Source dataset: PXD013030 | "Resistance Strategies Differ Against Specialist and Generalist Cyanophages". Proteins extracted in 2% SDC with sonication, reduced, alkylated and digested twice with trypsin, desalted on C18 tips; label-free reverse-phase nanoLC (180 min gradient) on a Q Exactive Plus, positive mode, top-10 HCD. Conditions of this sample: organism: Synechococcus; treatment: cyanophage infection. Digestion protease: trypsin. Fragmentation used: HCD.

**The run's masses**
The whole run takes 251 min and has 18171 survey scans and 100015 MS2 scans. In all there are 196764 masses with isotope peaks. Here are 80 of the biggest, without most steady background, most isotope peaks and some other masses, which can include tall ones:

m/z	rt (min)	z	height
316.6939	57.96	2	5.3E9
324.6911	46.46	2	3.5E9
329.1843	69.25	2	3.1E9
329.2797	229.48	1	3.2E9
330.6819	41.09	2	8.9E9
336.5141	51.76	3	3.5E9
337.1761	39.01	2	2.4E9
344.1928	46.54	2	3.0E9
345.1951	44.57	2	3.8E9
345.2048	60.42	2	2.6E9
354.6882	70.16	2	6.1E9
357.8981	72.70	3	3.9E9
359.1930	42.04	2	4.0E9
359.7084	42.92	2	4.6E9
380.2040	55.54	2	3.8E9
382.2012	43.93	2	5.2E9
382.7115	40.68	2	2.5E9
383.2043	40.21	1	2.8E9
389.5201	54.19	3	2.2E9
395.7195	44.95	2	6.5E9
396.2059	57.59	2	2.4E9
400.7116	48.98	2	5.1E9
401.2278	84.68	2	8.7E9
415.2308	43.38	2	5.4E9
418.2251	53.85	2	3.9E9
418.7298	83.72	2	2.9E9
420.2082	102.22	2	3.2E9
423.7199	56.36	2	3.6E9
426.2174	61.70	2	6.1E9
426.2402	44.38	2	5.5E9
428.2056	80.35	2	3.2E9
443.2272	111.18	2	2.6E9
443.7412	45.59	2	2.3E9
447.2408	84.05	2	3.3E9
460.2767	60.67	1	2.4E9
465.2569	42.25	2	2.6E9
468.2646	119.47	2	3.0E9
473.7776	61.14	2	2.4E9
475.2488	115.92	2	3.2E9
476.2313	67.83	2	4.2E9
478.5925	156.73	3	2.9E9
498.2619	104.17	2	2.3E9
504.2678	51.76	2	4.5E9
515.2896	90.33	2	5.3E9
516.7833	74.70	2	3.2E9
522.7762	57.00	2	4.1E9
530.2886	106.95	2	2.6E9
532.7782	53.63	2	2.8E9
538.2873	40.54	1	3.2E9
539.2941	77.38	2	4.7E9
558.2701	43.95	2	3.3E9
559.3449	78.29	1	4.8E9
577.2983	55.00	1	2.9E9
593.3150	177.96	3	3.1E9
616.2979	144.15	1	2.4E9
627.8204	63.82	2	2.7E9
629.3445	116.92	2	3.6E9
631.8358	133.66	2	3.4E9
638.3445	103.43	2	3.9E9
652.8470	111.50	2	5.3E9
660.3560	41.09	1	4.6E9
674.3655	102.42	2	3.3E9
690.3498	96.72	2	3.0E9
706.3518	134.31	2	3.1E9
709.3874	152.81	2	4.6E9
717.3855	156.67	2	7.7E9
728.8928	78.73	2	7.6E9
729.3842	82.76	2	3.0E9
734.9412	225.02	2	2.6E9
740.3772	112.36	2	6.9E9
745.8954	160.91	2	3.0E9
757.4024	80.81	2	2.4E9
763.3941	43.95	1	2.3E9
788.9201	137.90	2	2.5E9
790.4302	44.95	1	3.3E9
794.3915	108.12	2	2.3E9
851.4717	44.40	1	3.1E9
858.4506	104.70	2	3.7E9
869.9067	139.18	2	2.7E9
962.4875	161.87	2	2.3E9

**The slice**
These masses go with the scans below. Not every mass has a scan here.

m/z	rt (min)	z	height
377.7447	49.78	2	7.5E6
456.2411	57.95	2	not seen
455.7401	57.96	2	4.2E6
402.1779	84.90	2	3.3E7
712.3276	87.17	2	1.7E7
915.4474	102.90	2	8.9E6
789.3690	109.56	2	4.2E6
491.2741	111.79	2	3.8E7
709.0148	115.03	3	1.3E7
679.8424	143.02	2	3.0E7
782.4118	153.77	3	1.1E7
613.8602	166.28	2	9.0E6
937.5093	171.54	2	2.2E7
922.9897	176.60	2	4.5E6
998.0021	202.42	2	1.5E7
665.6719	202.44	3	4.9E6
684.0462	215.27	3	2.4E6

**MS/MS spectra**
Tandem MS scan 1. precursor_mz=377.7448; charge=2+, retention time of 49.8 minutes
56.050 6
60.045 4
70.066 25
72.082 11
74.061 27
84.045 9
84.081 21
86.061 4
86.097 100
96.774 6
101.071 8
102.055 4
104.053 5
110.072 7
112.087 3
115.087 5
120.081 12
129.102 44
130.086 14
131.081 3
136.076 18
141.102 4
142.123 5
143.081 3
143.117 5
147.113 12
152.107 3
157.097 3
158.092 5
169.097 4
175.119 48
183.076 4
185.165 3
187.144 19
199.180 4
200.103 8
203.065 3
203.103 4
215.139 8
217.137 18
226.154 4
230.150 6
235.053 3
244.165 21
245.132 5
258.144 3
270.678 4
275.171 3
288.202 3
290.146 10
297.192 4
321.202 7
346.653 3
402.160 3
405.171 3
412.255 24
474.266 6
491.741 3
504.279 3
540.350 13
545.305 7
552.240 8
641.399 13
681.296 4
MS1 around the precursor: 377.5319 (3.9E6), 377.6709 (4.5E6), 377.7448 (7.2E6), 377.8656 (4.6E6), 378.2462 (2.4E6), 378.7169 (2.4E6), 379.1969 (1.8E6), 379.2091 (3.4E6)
Explained peaks:
m/z 147.11: y1 +K
m/z 244.17: y2 +P
m/z 412.26: y4 +PA
m/z 540.35: y5 +K
m/z 270.68: y5^2
m/z 641.40: y6 +T
m/z 321.20: y6^2
m/z 215.14: b2 +LT
m/z 129.10: y1-H2O
m/z 130.09: y1-NH3
m/z 226.15: y2-H2O
m/z 297.19: y3-H2O
m/z 187.14: a2
m/z 70.07: P immonium
m/z 74.06: T immonium
m/z 84.08: K-NH3 immonium
m/z 86.10: L/I immonium
First choice: LTKPAPK
Chance of being right: 95%

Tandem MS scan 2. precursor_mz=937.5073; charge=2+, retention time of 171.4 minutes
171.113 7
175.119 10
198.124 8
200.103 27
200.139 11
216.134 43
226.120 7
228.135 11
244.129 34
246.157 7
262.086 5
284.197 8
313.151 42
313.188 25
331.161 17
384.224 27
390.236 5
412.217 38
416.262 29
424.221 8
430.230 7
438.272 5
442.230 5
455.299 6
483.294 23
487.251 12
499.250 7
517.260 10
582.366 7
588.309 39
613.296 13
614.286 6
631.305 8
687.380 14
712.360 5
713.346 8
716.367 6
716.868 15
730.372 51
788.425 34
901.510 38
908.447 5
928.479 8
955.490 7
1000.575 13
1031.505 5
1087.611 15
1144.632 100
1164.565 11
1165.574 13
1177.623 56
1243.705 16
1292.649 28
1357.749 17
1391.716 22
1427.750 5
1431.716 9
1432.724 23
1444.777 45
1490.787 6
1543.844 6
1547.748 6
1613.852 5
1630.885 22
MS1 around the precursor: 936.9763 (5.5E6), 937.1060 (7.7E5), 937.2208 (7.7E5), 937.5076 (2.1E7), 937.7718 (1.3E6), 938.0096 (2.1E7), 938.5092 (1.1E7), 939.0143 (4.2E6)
Explained peaks:
m/z 175.12: y1 +R
m/z 246.16: y2 +A
m/z 416.26: y4 +GI
m/z 588.31: y6 +GD
m/z 687.38: y7 +V
m/z 788.43: y8 +T
m/z 901.51: y9 +L
m/z 1000.58: y10 +V
m/z 1087.61: y11 +S
m/z 1144.63: y12 +G
m/z 1243.71: y13 +V
m/z 1357.75: y14 +N
m/z 1444.78: y15 +S
m/z 1543.84: y16 +V
m/z 1630.89: y17 +S
m/z 244.13: b2 +[+57.0215]-SV
m/z 331.16: b3 +S
m/z 430.23: b4 +V
m/z 517.26: b5 +S
m/z 631.31: b6 +N
m/z 730.37: b7 +V
m/z 1427.75: y15-NH3
m/z 1613.85: y17-NH3
m/z 226.12: b2-H2O
m/z 313.15: b3-H2O
m/z 412.22: b4-H2O
m/z 499.25: b5-H2O
m/z 613.30: b6-H2O
m/z 712.36: b7-H2O
m/z 713.35: b7-NH3
m/z 955.49: b10-H2O
m/z 216.13: a2
m/z 171.11: internal-GI
First choice: [+57.0215]-SVSVSNVGSVLTVGDGIAR
Chance of being right: 50%

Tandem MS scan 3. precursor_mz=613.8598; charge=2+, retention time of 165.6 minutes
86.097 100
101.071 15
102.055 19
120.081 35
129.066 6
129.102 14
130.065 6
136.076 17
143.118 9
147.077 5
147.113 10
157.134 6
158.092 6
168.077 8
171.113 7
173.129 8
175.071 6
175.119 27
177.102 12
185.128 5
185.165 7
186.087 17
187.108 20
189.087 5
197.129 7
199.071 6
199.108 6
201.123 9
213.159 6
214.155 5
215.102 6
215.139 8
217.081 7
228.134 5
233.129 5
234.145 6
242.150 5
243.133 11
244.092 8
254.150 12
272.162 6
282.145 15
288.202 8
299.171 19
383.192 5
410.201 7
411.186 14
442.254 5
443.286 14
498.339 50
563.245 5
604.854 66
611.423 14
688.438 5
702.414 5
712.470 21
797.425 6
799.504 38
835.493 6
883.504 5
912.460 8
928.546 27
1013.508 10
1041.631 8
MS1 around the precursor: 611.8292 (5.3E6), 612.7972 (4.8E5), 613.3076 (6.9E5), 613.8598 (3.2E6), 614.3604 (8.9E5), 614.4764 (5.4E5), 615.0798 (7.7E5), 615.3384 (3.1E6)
Explained peaks:
m/z 175.12: y1 +R
m/z 288.20: y2 +L
m/z 498.34: y4 +PL
m/z 611.42: y5 +L
m/z 712.47: y6 +T
m/z 799.50: y7 +S
m/z 928.55: y8 +E
m/z 1041.63: y9 +L
m/z 186.09: b2 +QG
m/z 299.17: b3 +L
m/z 168.08: b2-H2O
m/z 282.15: b3-NH3
m/z 410.20: b4-H2O
m/z 411.19: b4-NH3
m/z 101.07: a1
m/z 158.09: a2
m/z 604.85: precursor-H2O^2
m/z 143.12: internal-GL-CO
m/z 171.11: internal-GL
m/z 189.09: internal-ST
m/z 197.13: internal-TL-H2O
m/z 199.07: internal-ES-H2O
m/z 215.14: internal-TL
m/z 217.08: internal-ES
m/z 243.13: internal-LE
m/z 86.10: L/I immonium
m/z 102.06: E immonium
First choice: QGLESTLPLLR
Chance of being right: 99%

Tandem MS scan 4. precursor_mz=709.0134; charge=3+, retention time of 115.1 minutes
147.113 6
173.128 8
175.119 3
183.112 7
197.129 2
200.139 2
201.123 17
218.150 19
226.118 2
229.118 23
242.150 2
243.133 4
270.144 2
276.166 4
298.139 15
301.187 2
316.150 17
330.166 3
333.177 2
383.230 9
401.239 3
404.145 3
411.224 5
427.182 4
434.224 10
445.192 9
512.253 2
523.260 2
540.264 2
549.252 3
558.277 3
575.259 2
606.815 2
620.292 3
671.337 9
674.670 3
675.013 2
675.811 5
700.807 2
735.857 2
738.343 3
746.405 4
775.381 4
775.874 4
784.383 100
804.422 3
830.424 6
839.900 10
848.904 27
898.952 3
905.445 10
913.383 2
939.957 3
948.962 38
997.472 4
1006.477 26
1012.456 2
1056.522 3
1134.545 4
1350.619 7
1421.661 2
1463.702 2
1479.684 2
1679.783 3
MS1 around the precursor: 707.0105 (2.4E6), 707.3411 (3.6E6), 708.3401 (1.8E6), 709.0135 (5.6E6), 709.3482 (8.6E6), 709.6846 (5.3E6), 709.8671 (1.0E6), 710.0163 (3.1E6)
Explained peaks:
m/z 147.11: y1 +K
m/z 218.15: y2 +A
m/z 333.18: y3 +D
m/z 434.22: y4 +T
m/z 549.25: y5 +D
m/z 620.29: y6 +A
m/z 830.42: y8 +PL
m/z 1056.52: y10 +PE
m/z 606.82: y11^2 +R
m/z 671.34: y12^2 +E
m/z 735.86: y13^2 +E
m/z 848.90: y15^2 +EP
m/z 905.45: y16^2 +L
m/z 948.96: y17^2 +S
m/z 1006.48: y18^2 +D
m/z 229.12: b2 +ID
m/z 316.15: b3 +S
m/z 558.28: b5 +LE
m/z 200.14: y2-H2O
m/z 775.38: y14-H2O^2
m/z 775.87: y14-NH3^2
m/z 1679.78: y15-NH3
m/z 839.90: y15-H2O^2
m/z 939.96: y17-H2O^2
m/z 997.47: y18-H2O^2
m/z 298.14: b3-H2O
m/z 411.22: b4-H2O
m/z 540.26: b5-H2O
m/z 201.12: a2
m/z 243.13: internal-LE
m/z 330.17: internal-SLE
m/z 445.19: internal-DSLE
m/z 738.34: internal-PEERPE
First choice: IDSLEPEERPEPLADTDAK
Chance of being right: 99%

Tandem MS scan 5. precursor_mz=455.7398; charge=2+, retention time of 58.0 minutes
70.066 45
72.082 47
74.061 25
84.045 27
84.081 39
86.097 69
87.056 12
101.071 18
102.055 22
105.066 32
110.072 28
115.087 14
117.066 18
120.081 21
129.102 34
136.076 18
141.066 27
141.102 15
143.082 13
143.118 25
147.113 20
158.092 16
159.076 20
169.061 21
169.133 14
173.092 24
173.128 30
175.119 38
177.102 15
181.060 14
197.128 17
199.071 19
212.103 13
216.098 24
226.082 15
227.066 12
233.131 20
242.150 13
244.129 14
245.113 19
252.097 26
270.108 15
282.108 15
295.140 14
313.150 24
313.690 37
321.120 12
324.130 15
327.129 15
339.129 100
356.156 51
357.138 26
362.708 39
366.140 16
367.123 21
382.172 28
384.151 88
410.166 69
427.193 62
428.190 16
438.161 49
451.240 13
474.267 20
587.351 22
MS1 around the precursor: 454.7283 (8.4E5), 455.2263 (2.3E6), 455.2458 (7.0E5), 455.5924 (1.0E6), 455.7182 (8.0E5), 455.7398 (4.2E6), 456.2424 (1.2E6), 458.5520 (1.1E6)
Explained peaks:
m/z 175.12: y1 +R
m/z 474.27: y4 +EGL
m/z 587.35: y5 +L
m/z 362.71: y6^2 +H
m/z 324.13: b3 +GEH
m/z 158.09: y1-NH3
m/z 169.06: b2-H2O
m/z 159.08: a2
m/z 84.05: E-H2O immonium
m/z 86.10: L/I immonium
m/z 102.06: E immonium
m/z 110.07: H immonium
First choice: GEHLEGLR
Chance of being right: 98%

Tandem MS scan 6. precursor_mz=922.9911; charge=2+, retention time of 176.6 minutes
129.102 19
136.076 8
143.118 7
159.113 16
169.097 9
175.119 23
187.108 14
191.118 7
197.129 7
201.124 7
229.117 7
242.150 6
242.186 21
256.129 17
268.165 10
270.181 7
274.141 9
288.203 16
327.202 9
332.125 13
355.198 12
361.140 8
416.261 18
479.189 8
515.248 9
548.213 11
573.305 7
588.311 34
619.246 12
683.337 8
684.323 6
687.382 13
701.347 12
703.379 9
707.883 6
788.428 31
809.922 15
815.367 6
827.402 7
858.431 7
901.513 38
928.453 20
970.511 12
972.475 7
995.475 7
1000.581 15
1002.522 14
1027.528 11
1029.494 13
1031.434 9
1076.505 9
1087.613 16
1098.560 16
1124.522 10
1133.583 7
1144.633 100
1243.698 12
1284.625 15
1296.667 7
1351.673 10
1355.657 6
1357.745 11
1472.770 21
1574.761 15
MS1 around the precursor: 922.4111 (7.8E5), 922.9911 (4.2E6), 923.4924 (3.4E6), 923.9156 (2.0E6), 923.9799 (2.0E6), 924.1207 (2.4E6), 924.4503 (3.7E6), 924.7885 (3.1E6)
Explained peaks:
m/z 175.12: y1 +R
m/z 416.26: y4 +GIA
m/z 588.31: y6 +GD
m/z 687.38: y7 +V
m/z 788.43: y8 +T
m/z 901.51: y9 +L
m/z 1000.58: y10 +V
m/z 1087.61: y11 +S
m/z 1144.63: y12 +G
m/z 1243.70: y13 +V
m/z 1357.75: y14 +N
m/z 1472.77: y15 +S[+27.9949]
m/z 187.11: b2 +SV
m/z 274.14: b3 +S
m/z 701.35: b7
m/z 169.10: b2-H2O
m/z 256.13: b3-H2O
m/z 355.20: b4-H2O
m/z 683.34: b7-H2O
m/z 684.32: b7-NH3
m/z 159.11: a2
m/z 201.12: internal-TV
m/z 242.15: internal-GIA
First choice: SVSVS[+27.9949]NVGSVLTVGDGIAR
Chance of being right: 90%

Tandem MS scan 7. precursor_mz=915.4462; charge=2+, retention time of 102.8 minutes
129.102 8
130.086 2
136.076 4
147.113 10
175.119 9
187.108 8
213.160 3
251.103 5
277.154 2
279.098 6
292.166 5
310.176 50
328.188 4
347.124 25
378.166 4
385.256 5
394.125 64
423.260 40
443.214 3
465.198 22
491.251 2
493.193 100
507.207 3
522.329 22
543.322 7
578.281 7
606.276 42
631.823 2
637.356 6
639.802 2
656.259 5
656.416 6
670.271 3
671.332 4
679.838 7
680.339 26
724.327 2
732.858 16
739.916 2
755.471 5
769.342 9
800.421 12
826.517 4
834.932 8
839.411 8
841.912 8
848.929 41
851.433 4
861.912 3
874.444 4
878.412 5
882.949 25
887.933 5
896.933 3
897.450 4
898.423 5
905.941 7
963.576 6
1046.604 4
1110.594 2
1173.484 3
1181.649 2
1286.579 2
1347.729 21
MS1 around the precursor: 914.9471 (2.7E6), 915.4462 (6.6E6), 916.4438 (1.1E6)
Explained peaks:
m/z 175.12: y1 +R
m/z 385.26: y3 +PL
m/z 543.32: y5 +GT
m/z 656.42: y6 +L
m/z 755.47: y7 +V
m/z 826.52: y8 +A
m/z 963.58: y9 +H
m/z 1110.59: y10 +M[+15.9949]
m/z 1181.65: y11 +A
m/z 1173.48: b12
m/z 1286.58: b13 +L
m/z 1046.60: y10-CH4SO
m/z 848.93: y16-H2O^2
m/z 493.19: b10-H2O^2
m/z 882.95: precursor-CH4SO^2
m/z 905.94: precursor-H2O^2
First choice: GGESSTEAM[+15.9949]HAVLGTPLR picked at isotope +1
Chance of being right: 99%

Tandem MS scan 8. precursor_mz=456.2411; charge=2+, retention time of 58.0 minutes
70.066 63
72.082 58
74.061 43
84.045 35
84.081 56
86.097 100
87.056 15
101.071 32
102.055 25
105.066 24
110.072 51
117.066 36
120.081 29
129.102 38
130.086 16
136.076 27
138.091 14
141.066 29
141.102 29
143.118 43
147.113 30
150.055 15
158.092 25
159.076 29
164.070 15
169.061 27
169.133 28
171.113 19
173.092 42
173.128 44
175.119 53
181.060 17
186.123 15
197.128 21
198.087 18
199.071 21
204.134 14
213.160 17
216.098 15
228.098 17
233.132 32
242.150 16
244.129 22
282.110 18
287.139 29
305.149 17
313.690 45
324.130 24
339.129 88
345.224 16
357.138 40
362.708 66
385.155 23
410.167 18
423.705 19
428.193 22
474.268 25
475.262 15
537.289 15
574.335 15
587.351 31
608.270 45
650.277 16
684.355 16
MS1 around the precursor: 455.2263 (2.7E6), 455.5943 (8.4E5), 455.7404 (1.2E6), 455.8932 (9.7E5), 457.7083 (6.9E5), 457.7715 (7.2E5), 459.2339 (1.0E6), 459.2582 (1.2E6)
Explained peaks:
m/z 175.12: y1 +R
m/z 345.22: y3 +GL
m/z 474.27: y4 +E
m/z 587.35: y5 +L
m/z 362.71: y6^2 +H
m/z 324.13: b3 +GEH
m/z 158.09: y1-NH3
m/z 169.06: b2-H2O
m/z 159.08: a2
m/z 84.05: E-H2O immonium
m/z 86.10: L/I immonium
m/z 102.06: E immonium
m/z 110.07: H immonium
First choice: GEHLEGLR picked at isotope +1
Chance of being right: 99%

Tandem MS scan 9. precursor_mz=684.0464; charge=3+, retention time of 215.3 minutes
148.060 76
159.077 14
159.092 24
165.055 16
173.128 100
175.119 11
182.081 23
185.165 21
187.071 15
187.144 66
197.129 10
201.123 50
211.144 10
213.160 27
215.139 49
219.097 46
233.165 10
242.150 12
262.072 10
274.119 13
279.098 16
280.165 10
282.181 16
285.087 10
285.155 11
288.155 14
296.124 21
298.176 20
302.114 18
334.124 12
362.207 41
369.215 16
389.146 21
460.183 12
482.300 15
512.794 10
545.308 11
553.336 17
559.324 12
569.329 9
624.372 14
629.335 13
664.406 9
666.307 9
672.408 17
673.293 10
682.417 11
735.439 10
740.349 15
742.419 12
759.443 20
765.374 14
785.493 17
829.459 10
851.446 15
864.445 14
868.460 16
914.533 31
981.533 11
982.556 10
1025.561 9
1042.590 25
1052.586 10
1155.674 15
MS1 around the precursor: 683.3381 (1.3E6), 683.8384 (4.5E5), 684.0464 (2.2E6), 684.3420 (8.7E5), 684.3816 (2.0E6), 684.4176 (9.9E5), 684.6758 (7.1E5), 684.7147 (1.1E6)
Explained peaks:
m/z 182.08: y1 +Y
m/z 296.12: y2 +N
m/z 740.35: y6
m/z 868.46: y7 +K
m/z 981.53: y8 +I
m/z 1052.59: y9 +A
m/z 201.12: b2 +TV
m/z 288.16: b3 +S
m/z 569.33: b6 +PLA
m/z 682.42: b7 +L
m/z 279.10: y2-NH3
m/z 664.41: b7-H2O
m/z 735.44: b8-H2O
m/z 173.13: a2
m/z 1025.56: precursor^2
m/z 280.17: internal-SPL-H2O
m/z 282.18: internal-PLA
m/z 298.18: internal-SPL
m/z 369.22: internal-SPLA
First choice: TVSPLALAASSAIKPVTFNY
Chance of being right: 99%

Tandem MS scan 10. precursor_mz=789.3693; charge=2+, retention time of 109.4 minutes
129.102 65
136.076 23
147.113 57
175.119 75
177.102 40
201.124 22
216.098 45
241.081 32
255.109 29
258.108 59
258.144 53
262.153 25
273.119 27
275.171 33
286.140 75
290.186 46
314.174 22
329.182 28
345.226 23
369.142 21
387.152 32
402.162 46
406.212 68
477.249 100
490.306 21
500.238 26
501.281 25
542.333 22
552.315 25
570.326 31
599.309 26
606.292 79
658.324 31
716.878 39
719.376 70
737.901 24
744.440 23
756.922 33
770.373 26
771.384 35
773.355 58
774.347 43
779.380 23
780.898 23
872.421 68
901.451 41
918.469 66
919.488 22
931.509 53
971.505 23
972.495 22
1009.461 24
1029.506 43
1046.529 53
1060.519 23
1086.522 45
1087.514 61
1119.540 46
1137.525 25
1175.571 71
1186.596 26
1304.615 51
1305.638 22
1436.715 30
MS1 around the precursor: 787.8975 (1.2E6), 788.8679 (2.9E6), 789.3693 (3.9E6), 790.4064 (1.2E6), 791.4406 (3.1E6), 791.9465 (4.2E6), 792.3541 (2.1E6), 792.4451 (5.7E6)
Explained peaks:
m/z 147.11: y1 +K
m/z 275.17: y2 +Q
m/z 406.21: y3 +M
m/z 477.25: y4 +A
m/z 606.29: y5 +E
m/z 719.38: y6 +L
m/z 918.47: y8 +QA
m/z 1046.53: y9 +Q
m/z 1175.57: y10 +E
m/z 1304.62: y11 +E
m/z 273.12: b3 +GSQ
m/z 402.16: b4 +E
m/z 129.10: y1-H2O
m/z 258.14: y2-NH3
m/z 901.45: y8-NH3
m/z 1029.51: y9-NH3
m/z 255.11: b3-H2O
m/z 369.14: internal-QEE-H2O
m/z 387.15: internal-QEE
First choice: GSQEEQQALEAMQK picked at isotope +1
Chance of being right: 99%

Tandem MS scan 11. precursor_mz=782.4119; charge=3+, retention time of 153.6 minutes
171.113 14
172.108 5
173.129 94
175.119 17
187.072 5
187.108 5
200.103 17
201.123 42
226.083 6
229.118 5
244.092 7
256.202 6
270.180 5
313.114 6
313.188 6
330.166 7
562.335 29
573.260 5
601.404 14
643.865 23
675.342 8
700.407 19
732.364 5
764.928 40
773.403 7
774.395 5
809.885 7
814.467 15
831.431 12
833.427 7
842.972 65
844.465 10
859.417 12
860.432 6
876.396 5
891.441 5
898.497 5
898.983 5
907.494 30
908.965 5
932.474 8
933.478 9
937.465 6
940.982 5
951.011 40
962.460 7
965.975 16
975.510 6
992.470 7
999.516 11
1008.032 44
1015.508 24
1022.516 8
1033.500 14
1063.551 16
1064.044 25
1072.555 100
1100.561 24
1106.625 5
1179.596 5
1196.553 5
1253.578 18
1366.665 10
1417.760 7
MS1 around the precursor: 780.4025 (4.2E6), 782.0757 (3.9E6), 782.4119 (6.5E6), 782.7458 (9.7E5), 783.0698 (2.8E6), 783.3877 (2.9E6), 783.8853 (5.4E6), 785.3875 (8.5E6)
Explained peaks:
m/z 175.12: y1 +R
m/z 601.40: y5
m/z 562.34: y10^2
m/z 643.87: y11^2 +Y
m/z 700.41: y12^2 +I
m/z 764.93: y13^2 +E
m/z 814.47: y14^2 +V
m/z 842.97: y15^2 +G
m/z 907.49: y16^2 +E
m/z 951.01: y17^2 +S
m/z 1008.03: y18^2 +N
m/z 1072.56: y19^2 +E
m/z 201.12: b2 +TV
m/z 330.17: b3 +E
m/z 1106.63: y10-NH3
m/z 898.50: y16-H2O^2
m/z 898.98: y16-NH3^2
m/z 999.52: y18-NH3^2
m/z 1063.55: y19-H2O^2
m/z 1064.04: y19-NH3^2
m/z 173.13: a2
m/z 187.07: internal-EG
m/z 226.08: internal-EN-H2O
m/z 229.12: internal-VE
m/z 244.09: internal-EN
First choice: TVENSEGVEIYPGRPDLVTLR picked at isotope +1
Chance of being right: 99%

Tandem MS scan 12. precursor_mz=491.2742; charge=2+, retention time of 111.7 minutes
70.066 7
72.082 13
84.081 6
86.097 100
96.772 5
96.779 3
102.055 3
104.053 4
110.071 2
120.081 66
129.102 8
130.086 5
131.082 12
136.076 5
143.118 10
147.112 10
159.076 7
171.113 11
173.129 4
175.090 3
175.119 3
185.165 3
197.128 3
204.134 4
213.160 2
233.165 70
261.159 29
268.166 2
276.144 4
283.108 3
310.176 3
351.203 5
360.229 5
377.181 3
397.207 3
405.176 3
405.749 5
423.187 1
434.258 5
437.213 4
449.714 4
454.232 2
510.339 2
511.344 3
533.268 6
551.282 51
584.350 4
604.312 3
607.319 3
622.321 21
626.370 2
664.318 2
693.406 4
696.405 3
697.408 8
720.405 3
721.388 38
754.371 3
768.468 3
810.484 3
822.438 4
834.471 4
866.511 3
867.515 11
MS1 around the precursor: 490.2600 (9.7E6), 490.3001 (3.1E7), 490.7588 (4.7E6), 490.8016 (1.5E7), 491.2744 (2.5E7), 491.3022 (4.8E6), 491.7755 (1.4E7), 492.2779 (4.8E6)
Explained peaks:
m/z 147.11: y1 +K
m/z 310.18: y2 +Y
m/z 397.21: y3 +S
m/z 454.23: y4 +G
m/z 551.28: y5 +P
m/z 276.14: y5^2
m/z 622.32: y6 +A
m/z 721.39: y7 +V
m/z 834.47: y8 +L
m/z 261.16: b2 +FL
m/z 360.23: b3 +V
m/z 129.10: y1-H2O
m/z 130.09: y1-NH3
m/z 533.27: y5-H2O
m/z 604.31: y6-H2O
m/z 233.17: a2
m/z 185.17: internal-LV-CO
m/z 213.16: internal-LV
m/z 268.17: internal-VAP
m/z 405.18: internal-PGSY
m/z 70.07: P immonium
m/z 72.08: V immonium
m/z 84.08: K-NH3 immonium
m/z 86.10: L/I immonium
m/z 120.08: F immonium
m/z 136.08: Y immonium
First choice: FLVAPGSYK
Chance of being right: 99%
Likely also present: LGLADHLIK [z=2] - b2 171.11, y4 510.34, b6 607.32, y6 696.41, b7 720.41, y8 866.51

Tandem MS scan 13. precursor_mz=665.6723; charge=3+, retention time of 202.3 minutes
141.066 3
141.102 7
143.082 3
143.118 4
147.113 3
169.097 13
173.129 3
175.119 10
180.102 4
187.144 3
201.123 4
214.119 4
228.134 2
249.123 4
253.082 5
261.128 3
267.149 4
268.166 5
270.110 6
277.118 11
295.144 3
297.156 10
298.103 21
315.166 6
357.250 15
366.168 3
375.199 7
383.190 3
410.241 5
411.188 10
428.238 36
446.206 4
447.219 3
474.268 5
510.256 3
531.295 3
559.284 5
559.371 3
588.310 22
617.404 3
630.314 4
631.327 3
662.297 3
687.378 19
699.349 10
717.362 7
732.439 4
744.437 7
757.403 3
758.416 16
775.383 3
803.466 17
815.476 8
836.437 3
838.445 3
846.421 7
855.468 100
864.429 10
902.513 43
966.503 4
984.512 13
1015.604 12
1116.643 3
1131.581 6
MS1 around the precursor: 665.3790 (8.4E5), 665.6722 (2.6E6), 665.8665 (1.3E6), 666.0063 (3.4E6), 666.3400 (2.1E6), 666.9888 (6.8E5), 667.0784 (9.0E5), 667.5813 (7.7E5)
Explained peaks:
m/z 175.12: y1 +R
m/z 375.20: y3 +AE
m/z 474.27: y4 +V
m/z 588.31: y5 +N
m/z 687.38: y6 +V
m/z 758.42: y7 +A
m/z 855.47: y8 +P
m/z 428.24: y8^2
m/z 984.51: y9 +E
m/z 1131.58: y10 +F
m/z 261.13: b2 +LM[+15.9949]
m/z 446.21: b4 +QG
m/z 717.36: b7 +IAS
m/z 864.43: b8 +F
m/z 838.45: y8-NH3
m/z 966.50: y9-H2O
m/z 699.35: b7-H2O
m/z 846.42: b8-H2O
m/z 836.44: a8
m/z 141.10: internal-PA-CO
m/z 169.10: internal-PA
m/z 214.12: internal-VN
m/z 249.12: internal-FE-CO
m/z 267.15: internal-FF-CO
m/z 268.17: internal-PAV
m/z 277.12: internal-FE
m/z 295.14: internal-FF
First choice: LM[+15.9949]QGIASFFEPAVNVAER
Chance of being right: 99%

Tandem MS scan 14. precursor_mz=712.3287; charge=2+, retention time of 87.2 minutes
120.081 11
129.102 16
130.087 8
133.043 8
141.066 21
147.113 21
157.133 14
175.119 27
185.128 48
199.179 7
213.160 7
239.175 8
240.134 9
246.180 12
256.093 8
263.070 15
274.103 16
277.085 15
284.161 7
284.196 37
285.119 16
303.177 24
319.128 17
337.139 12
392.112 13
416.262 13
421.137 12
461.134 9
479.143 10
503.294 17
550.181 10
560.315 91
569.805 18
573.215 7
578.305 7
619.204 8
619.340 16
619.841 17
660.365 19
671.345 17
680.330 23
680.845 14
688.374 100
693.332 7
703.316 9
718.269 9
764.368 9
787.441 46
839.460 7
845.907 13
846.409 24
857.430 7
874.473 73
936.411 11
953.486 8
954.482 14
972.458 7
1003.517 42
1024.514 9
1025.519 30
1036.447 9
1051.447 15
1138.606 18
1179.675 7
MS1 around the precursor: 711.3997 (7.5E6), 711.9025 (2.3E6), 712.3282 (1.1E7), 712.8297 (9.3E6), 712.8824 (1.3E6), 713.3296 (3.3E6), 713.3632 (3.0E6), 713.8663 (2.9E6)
Explained peaks:
m/z 175.12: y1 +R
m/z 303.18: y2 +Q
m/z 416.26: y3 +I
m/z 503.29: y4 +S
m/z 560.32: y5 +G
m/z 688.37: y6 +Q
m/z 787.44: y7 +V
m/z 874.47: y8 +S
m/z 1003.52: y9 +E
m/z 274.10: b3 +ASD
m/z 421.14: b4 +M[+15.9949]
m/z 550.18: b5 +E
m/z 671.35: y6-NH3
m/z 141.07: b2-H2O
m/z 256.09: b3-H2O
m/z 573.22: b6-CH4SO
m/z 619.20: b6-H2O
m/z 718.27: b7-H2O
m/z 680.33: precursor-CH4SO^2
m/z 703.32: precursor-H2O^2
m/z 263.07: internal-DM[+15.9949]
m/z 277.09: internal-M[+15.9949]E
m/z 392.11: internal-DM[+15.9949]E
m/z 479.14: internal-SDM[+15.9949]E
First choice: ASDM[+15.9949]ESVQGSIQR
Chance of being right: 99%

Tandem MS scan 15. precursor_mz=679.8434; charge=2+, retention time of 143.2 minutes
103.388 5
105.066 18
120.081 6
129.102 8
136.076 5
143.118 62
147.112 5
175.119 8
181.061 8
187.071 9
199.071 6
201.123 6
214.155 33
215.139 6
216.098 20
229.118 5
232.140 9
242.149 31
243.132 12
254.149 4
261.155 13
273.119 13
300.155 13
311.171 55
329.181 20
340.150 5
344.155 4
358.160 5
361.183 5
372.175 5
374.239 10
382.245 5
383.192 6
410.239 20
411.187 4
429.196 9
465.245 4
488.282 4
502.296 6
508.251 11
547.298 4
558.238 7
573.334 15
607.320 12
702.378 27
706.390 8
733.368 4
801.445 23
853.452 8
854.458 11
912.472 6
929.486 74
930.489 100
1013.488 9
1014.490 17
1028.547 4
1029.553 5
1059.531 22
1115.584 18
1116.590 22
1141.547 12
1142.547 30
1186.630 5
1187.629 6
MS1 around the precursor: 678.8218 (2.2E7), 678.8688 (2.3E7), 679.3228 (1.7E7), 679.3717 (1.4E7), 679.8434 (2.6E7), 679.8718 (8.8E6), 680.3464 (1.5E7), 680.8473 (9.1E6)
Explained peaks:
m/z 147.11: y1 +K
m/z 261.16: y2 +N
m/z 374.24: y3 +L
m/z 502.30: y4 +Q
m/z 573.33: y5 +A
m/z 702.38: y6 +E
m/z 801.45: y7 +V
m/z 930.49: y8 +E
m/z 1059.53: y9 +E
m/z 187.07: b2 +AD
m/z 300.16: b3 +L
m/z 429.20: b4 +E
m/z 558.24: b5 +E
m/z 129.10: y1-H2O
m/z 912.47: y8-H2O
m/z 411.19: b4-H2O
m/z 340.15: internal-DLE-H2O
m/z 358.16: internal-DLE
m/z 372.18: internal-LEE
First choice: ADLEEVEAQLNK
Chance of being right: 99%

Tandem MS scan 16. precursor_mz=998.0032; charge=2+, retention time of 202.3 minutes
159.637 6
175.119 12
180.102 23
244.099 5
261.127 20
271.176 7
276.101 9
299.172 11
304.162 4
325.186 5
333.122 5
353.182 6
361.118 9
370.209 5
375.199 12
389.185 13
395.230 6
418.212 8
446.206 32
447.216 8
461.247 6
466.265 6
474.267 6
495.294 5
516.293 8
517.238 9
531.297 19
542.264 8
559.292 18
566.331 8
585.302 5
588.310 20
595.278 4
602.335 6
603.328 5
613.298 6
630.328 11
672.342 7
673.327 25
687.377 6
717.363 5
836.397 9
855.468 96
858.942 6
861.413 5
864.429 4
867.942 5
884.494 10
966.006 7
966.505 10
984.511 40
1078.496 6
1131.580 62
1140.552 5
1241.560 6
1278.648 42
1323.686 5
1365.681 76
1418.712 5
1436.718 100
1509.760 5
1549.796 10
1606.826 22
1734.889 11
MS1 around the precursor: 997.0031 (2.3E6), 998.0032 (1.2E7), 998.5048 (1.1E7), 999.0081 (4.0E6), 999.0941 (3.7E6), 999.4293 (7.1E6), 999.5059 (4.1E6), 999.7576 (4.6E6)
The same neutral mass as scan 13, at another charge and at about the same time. The peaks in common include scan 13's y1, y3, y4, y5, y6, y8, y9 and y10.
Explained peaks:
m/z 175.12: y1 +R
m/z 304.16: y2 +E
m/z 375.20: y3 +A
m/z 474.27: y4 +V
m/z 588.31: y5 +N
m/z 687.38: y6 +V
m/z 855.47: y8 +PA
m/z 984.51: y9 +E
m/z 1131.58: y10 +F
m/z 1278.65: y11 +F
m/z 1365.68: y12 +S
m/z 1436.72: y13 +A
m/z 1549.80: y14 +I
m/z 1606.83: y15 +G
m/z 1734.89: y16 +Q
m/z 867.94: y16^2
m/z 261.13: b2 +LM[+15.9949]
m/z 389.19: b3 +Q
m/z 446.21: b4 +G
m/z 559.29: b5 +I
m/z 630.33: b6 +A
m/z 717.36: b7 +S
m/z 864.43: b8 +F
m/z 966.51: y9-H2O
m/z 1418.71: y13-H2O
m/z 858.94: y16-H2O^2
m/z 325.19: b3-CH4SO
m/z 495.29: b5-CH4SO
m/z 542.26: b5-NH3
m/z 566.33: b6-CH4SO
m/z 613.30: b6-NH3
m/z 418.21: a4
m/z 531.30: a5
m/z 602.34: a6
m/z 966.01: precursor-CH4SO^2
m/z 276.10: internal-M[+15.9949]Q
m/z 299.17: internal-QGI
m/z 333.12: internal-M[+15.9949]QG
m/z 370.21: internal-QGIA
First choice: LM[+15.9949]QGIASFFEPAVNVAER
Chance of being right: 99%

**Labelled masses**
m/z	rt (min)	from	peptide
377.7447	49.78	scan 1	LTKPAPK
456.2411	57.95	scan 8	GEHLEGLR picked at isotope +1
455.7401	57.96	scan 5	GEHLEGLR
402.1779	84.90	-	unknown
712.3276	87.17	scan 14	ASDM[+15.9949]ESVQGSIQR
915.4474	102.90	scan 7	GGESSTEAM[+15.9949]HAVLGTPLR picked at isotope +1
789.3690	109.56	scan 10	GSQEEQQALEAMQK picked at isotope +1
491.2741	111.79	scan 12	FLVAPGSYK
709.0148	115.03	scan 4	IDSLEPEERPEPLADTDAK
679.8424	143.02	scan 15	ADLEEVEAQLNK
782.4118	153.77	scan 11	TVENSEGVEIYPGRPDLVTLR picked at isotope +1
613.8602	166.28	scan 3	QGLESTLPLLR
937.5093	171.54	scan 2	[+57.0215]-SVSVSNVGSVLTVGDGIAR (uncertain)
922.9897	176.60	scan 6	SVSVS[+27.9949]NVGSVLTVGDGIAR
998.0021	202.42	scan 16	LM[+15.9949]QGIASFFEPAVNVAER
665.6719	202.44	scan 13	LM[+15.9949]QGIASFFEPAVNVAER
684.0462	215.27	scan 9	TVSPLALAASSAIKPVTFNY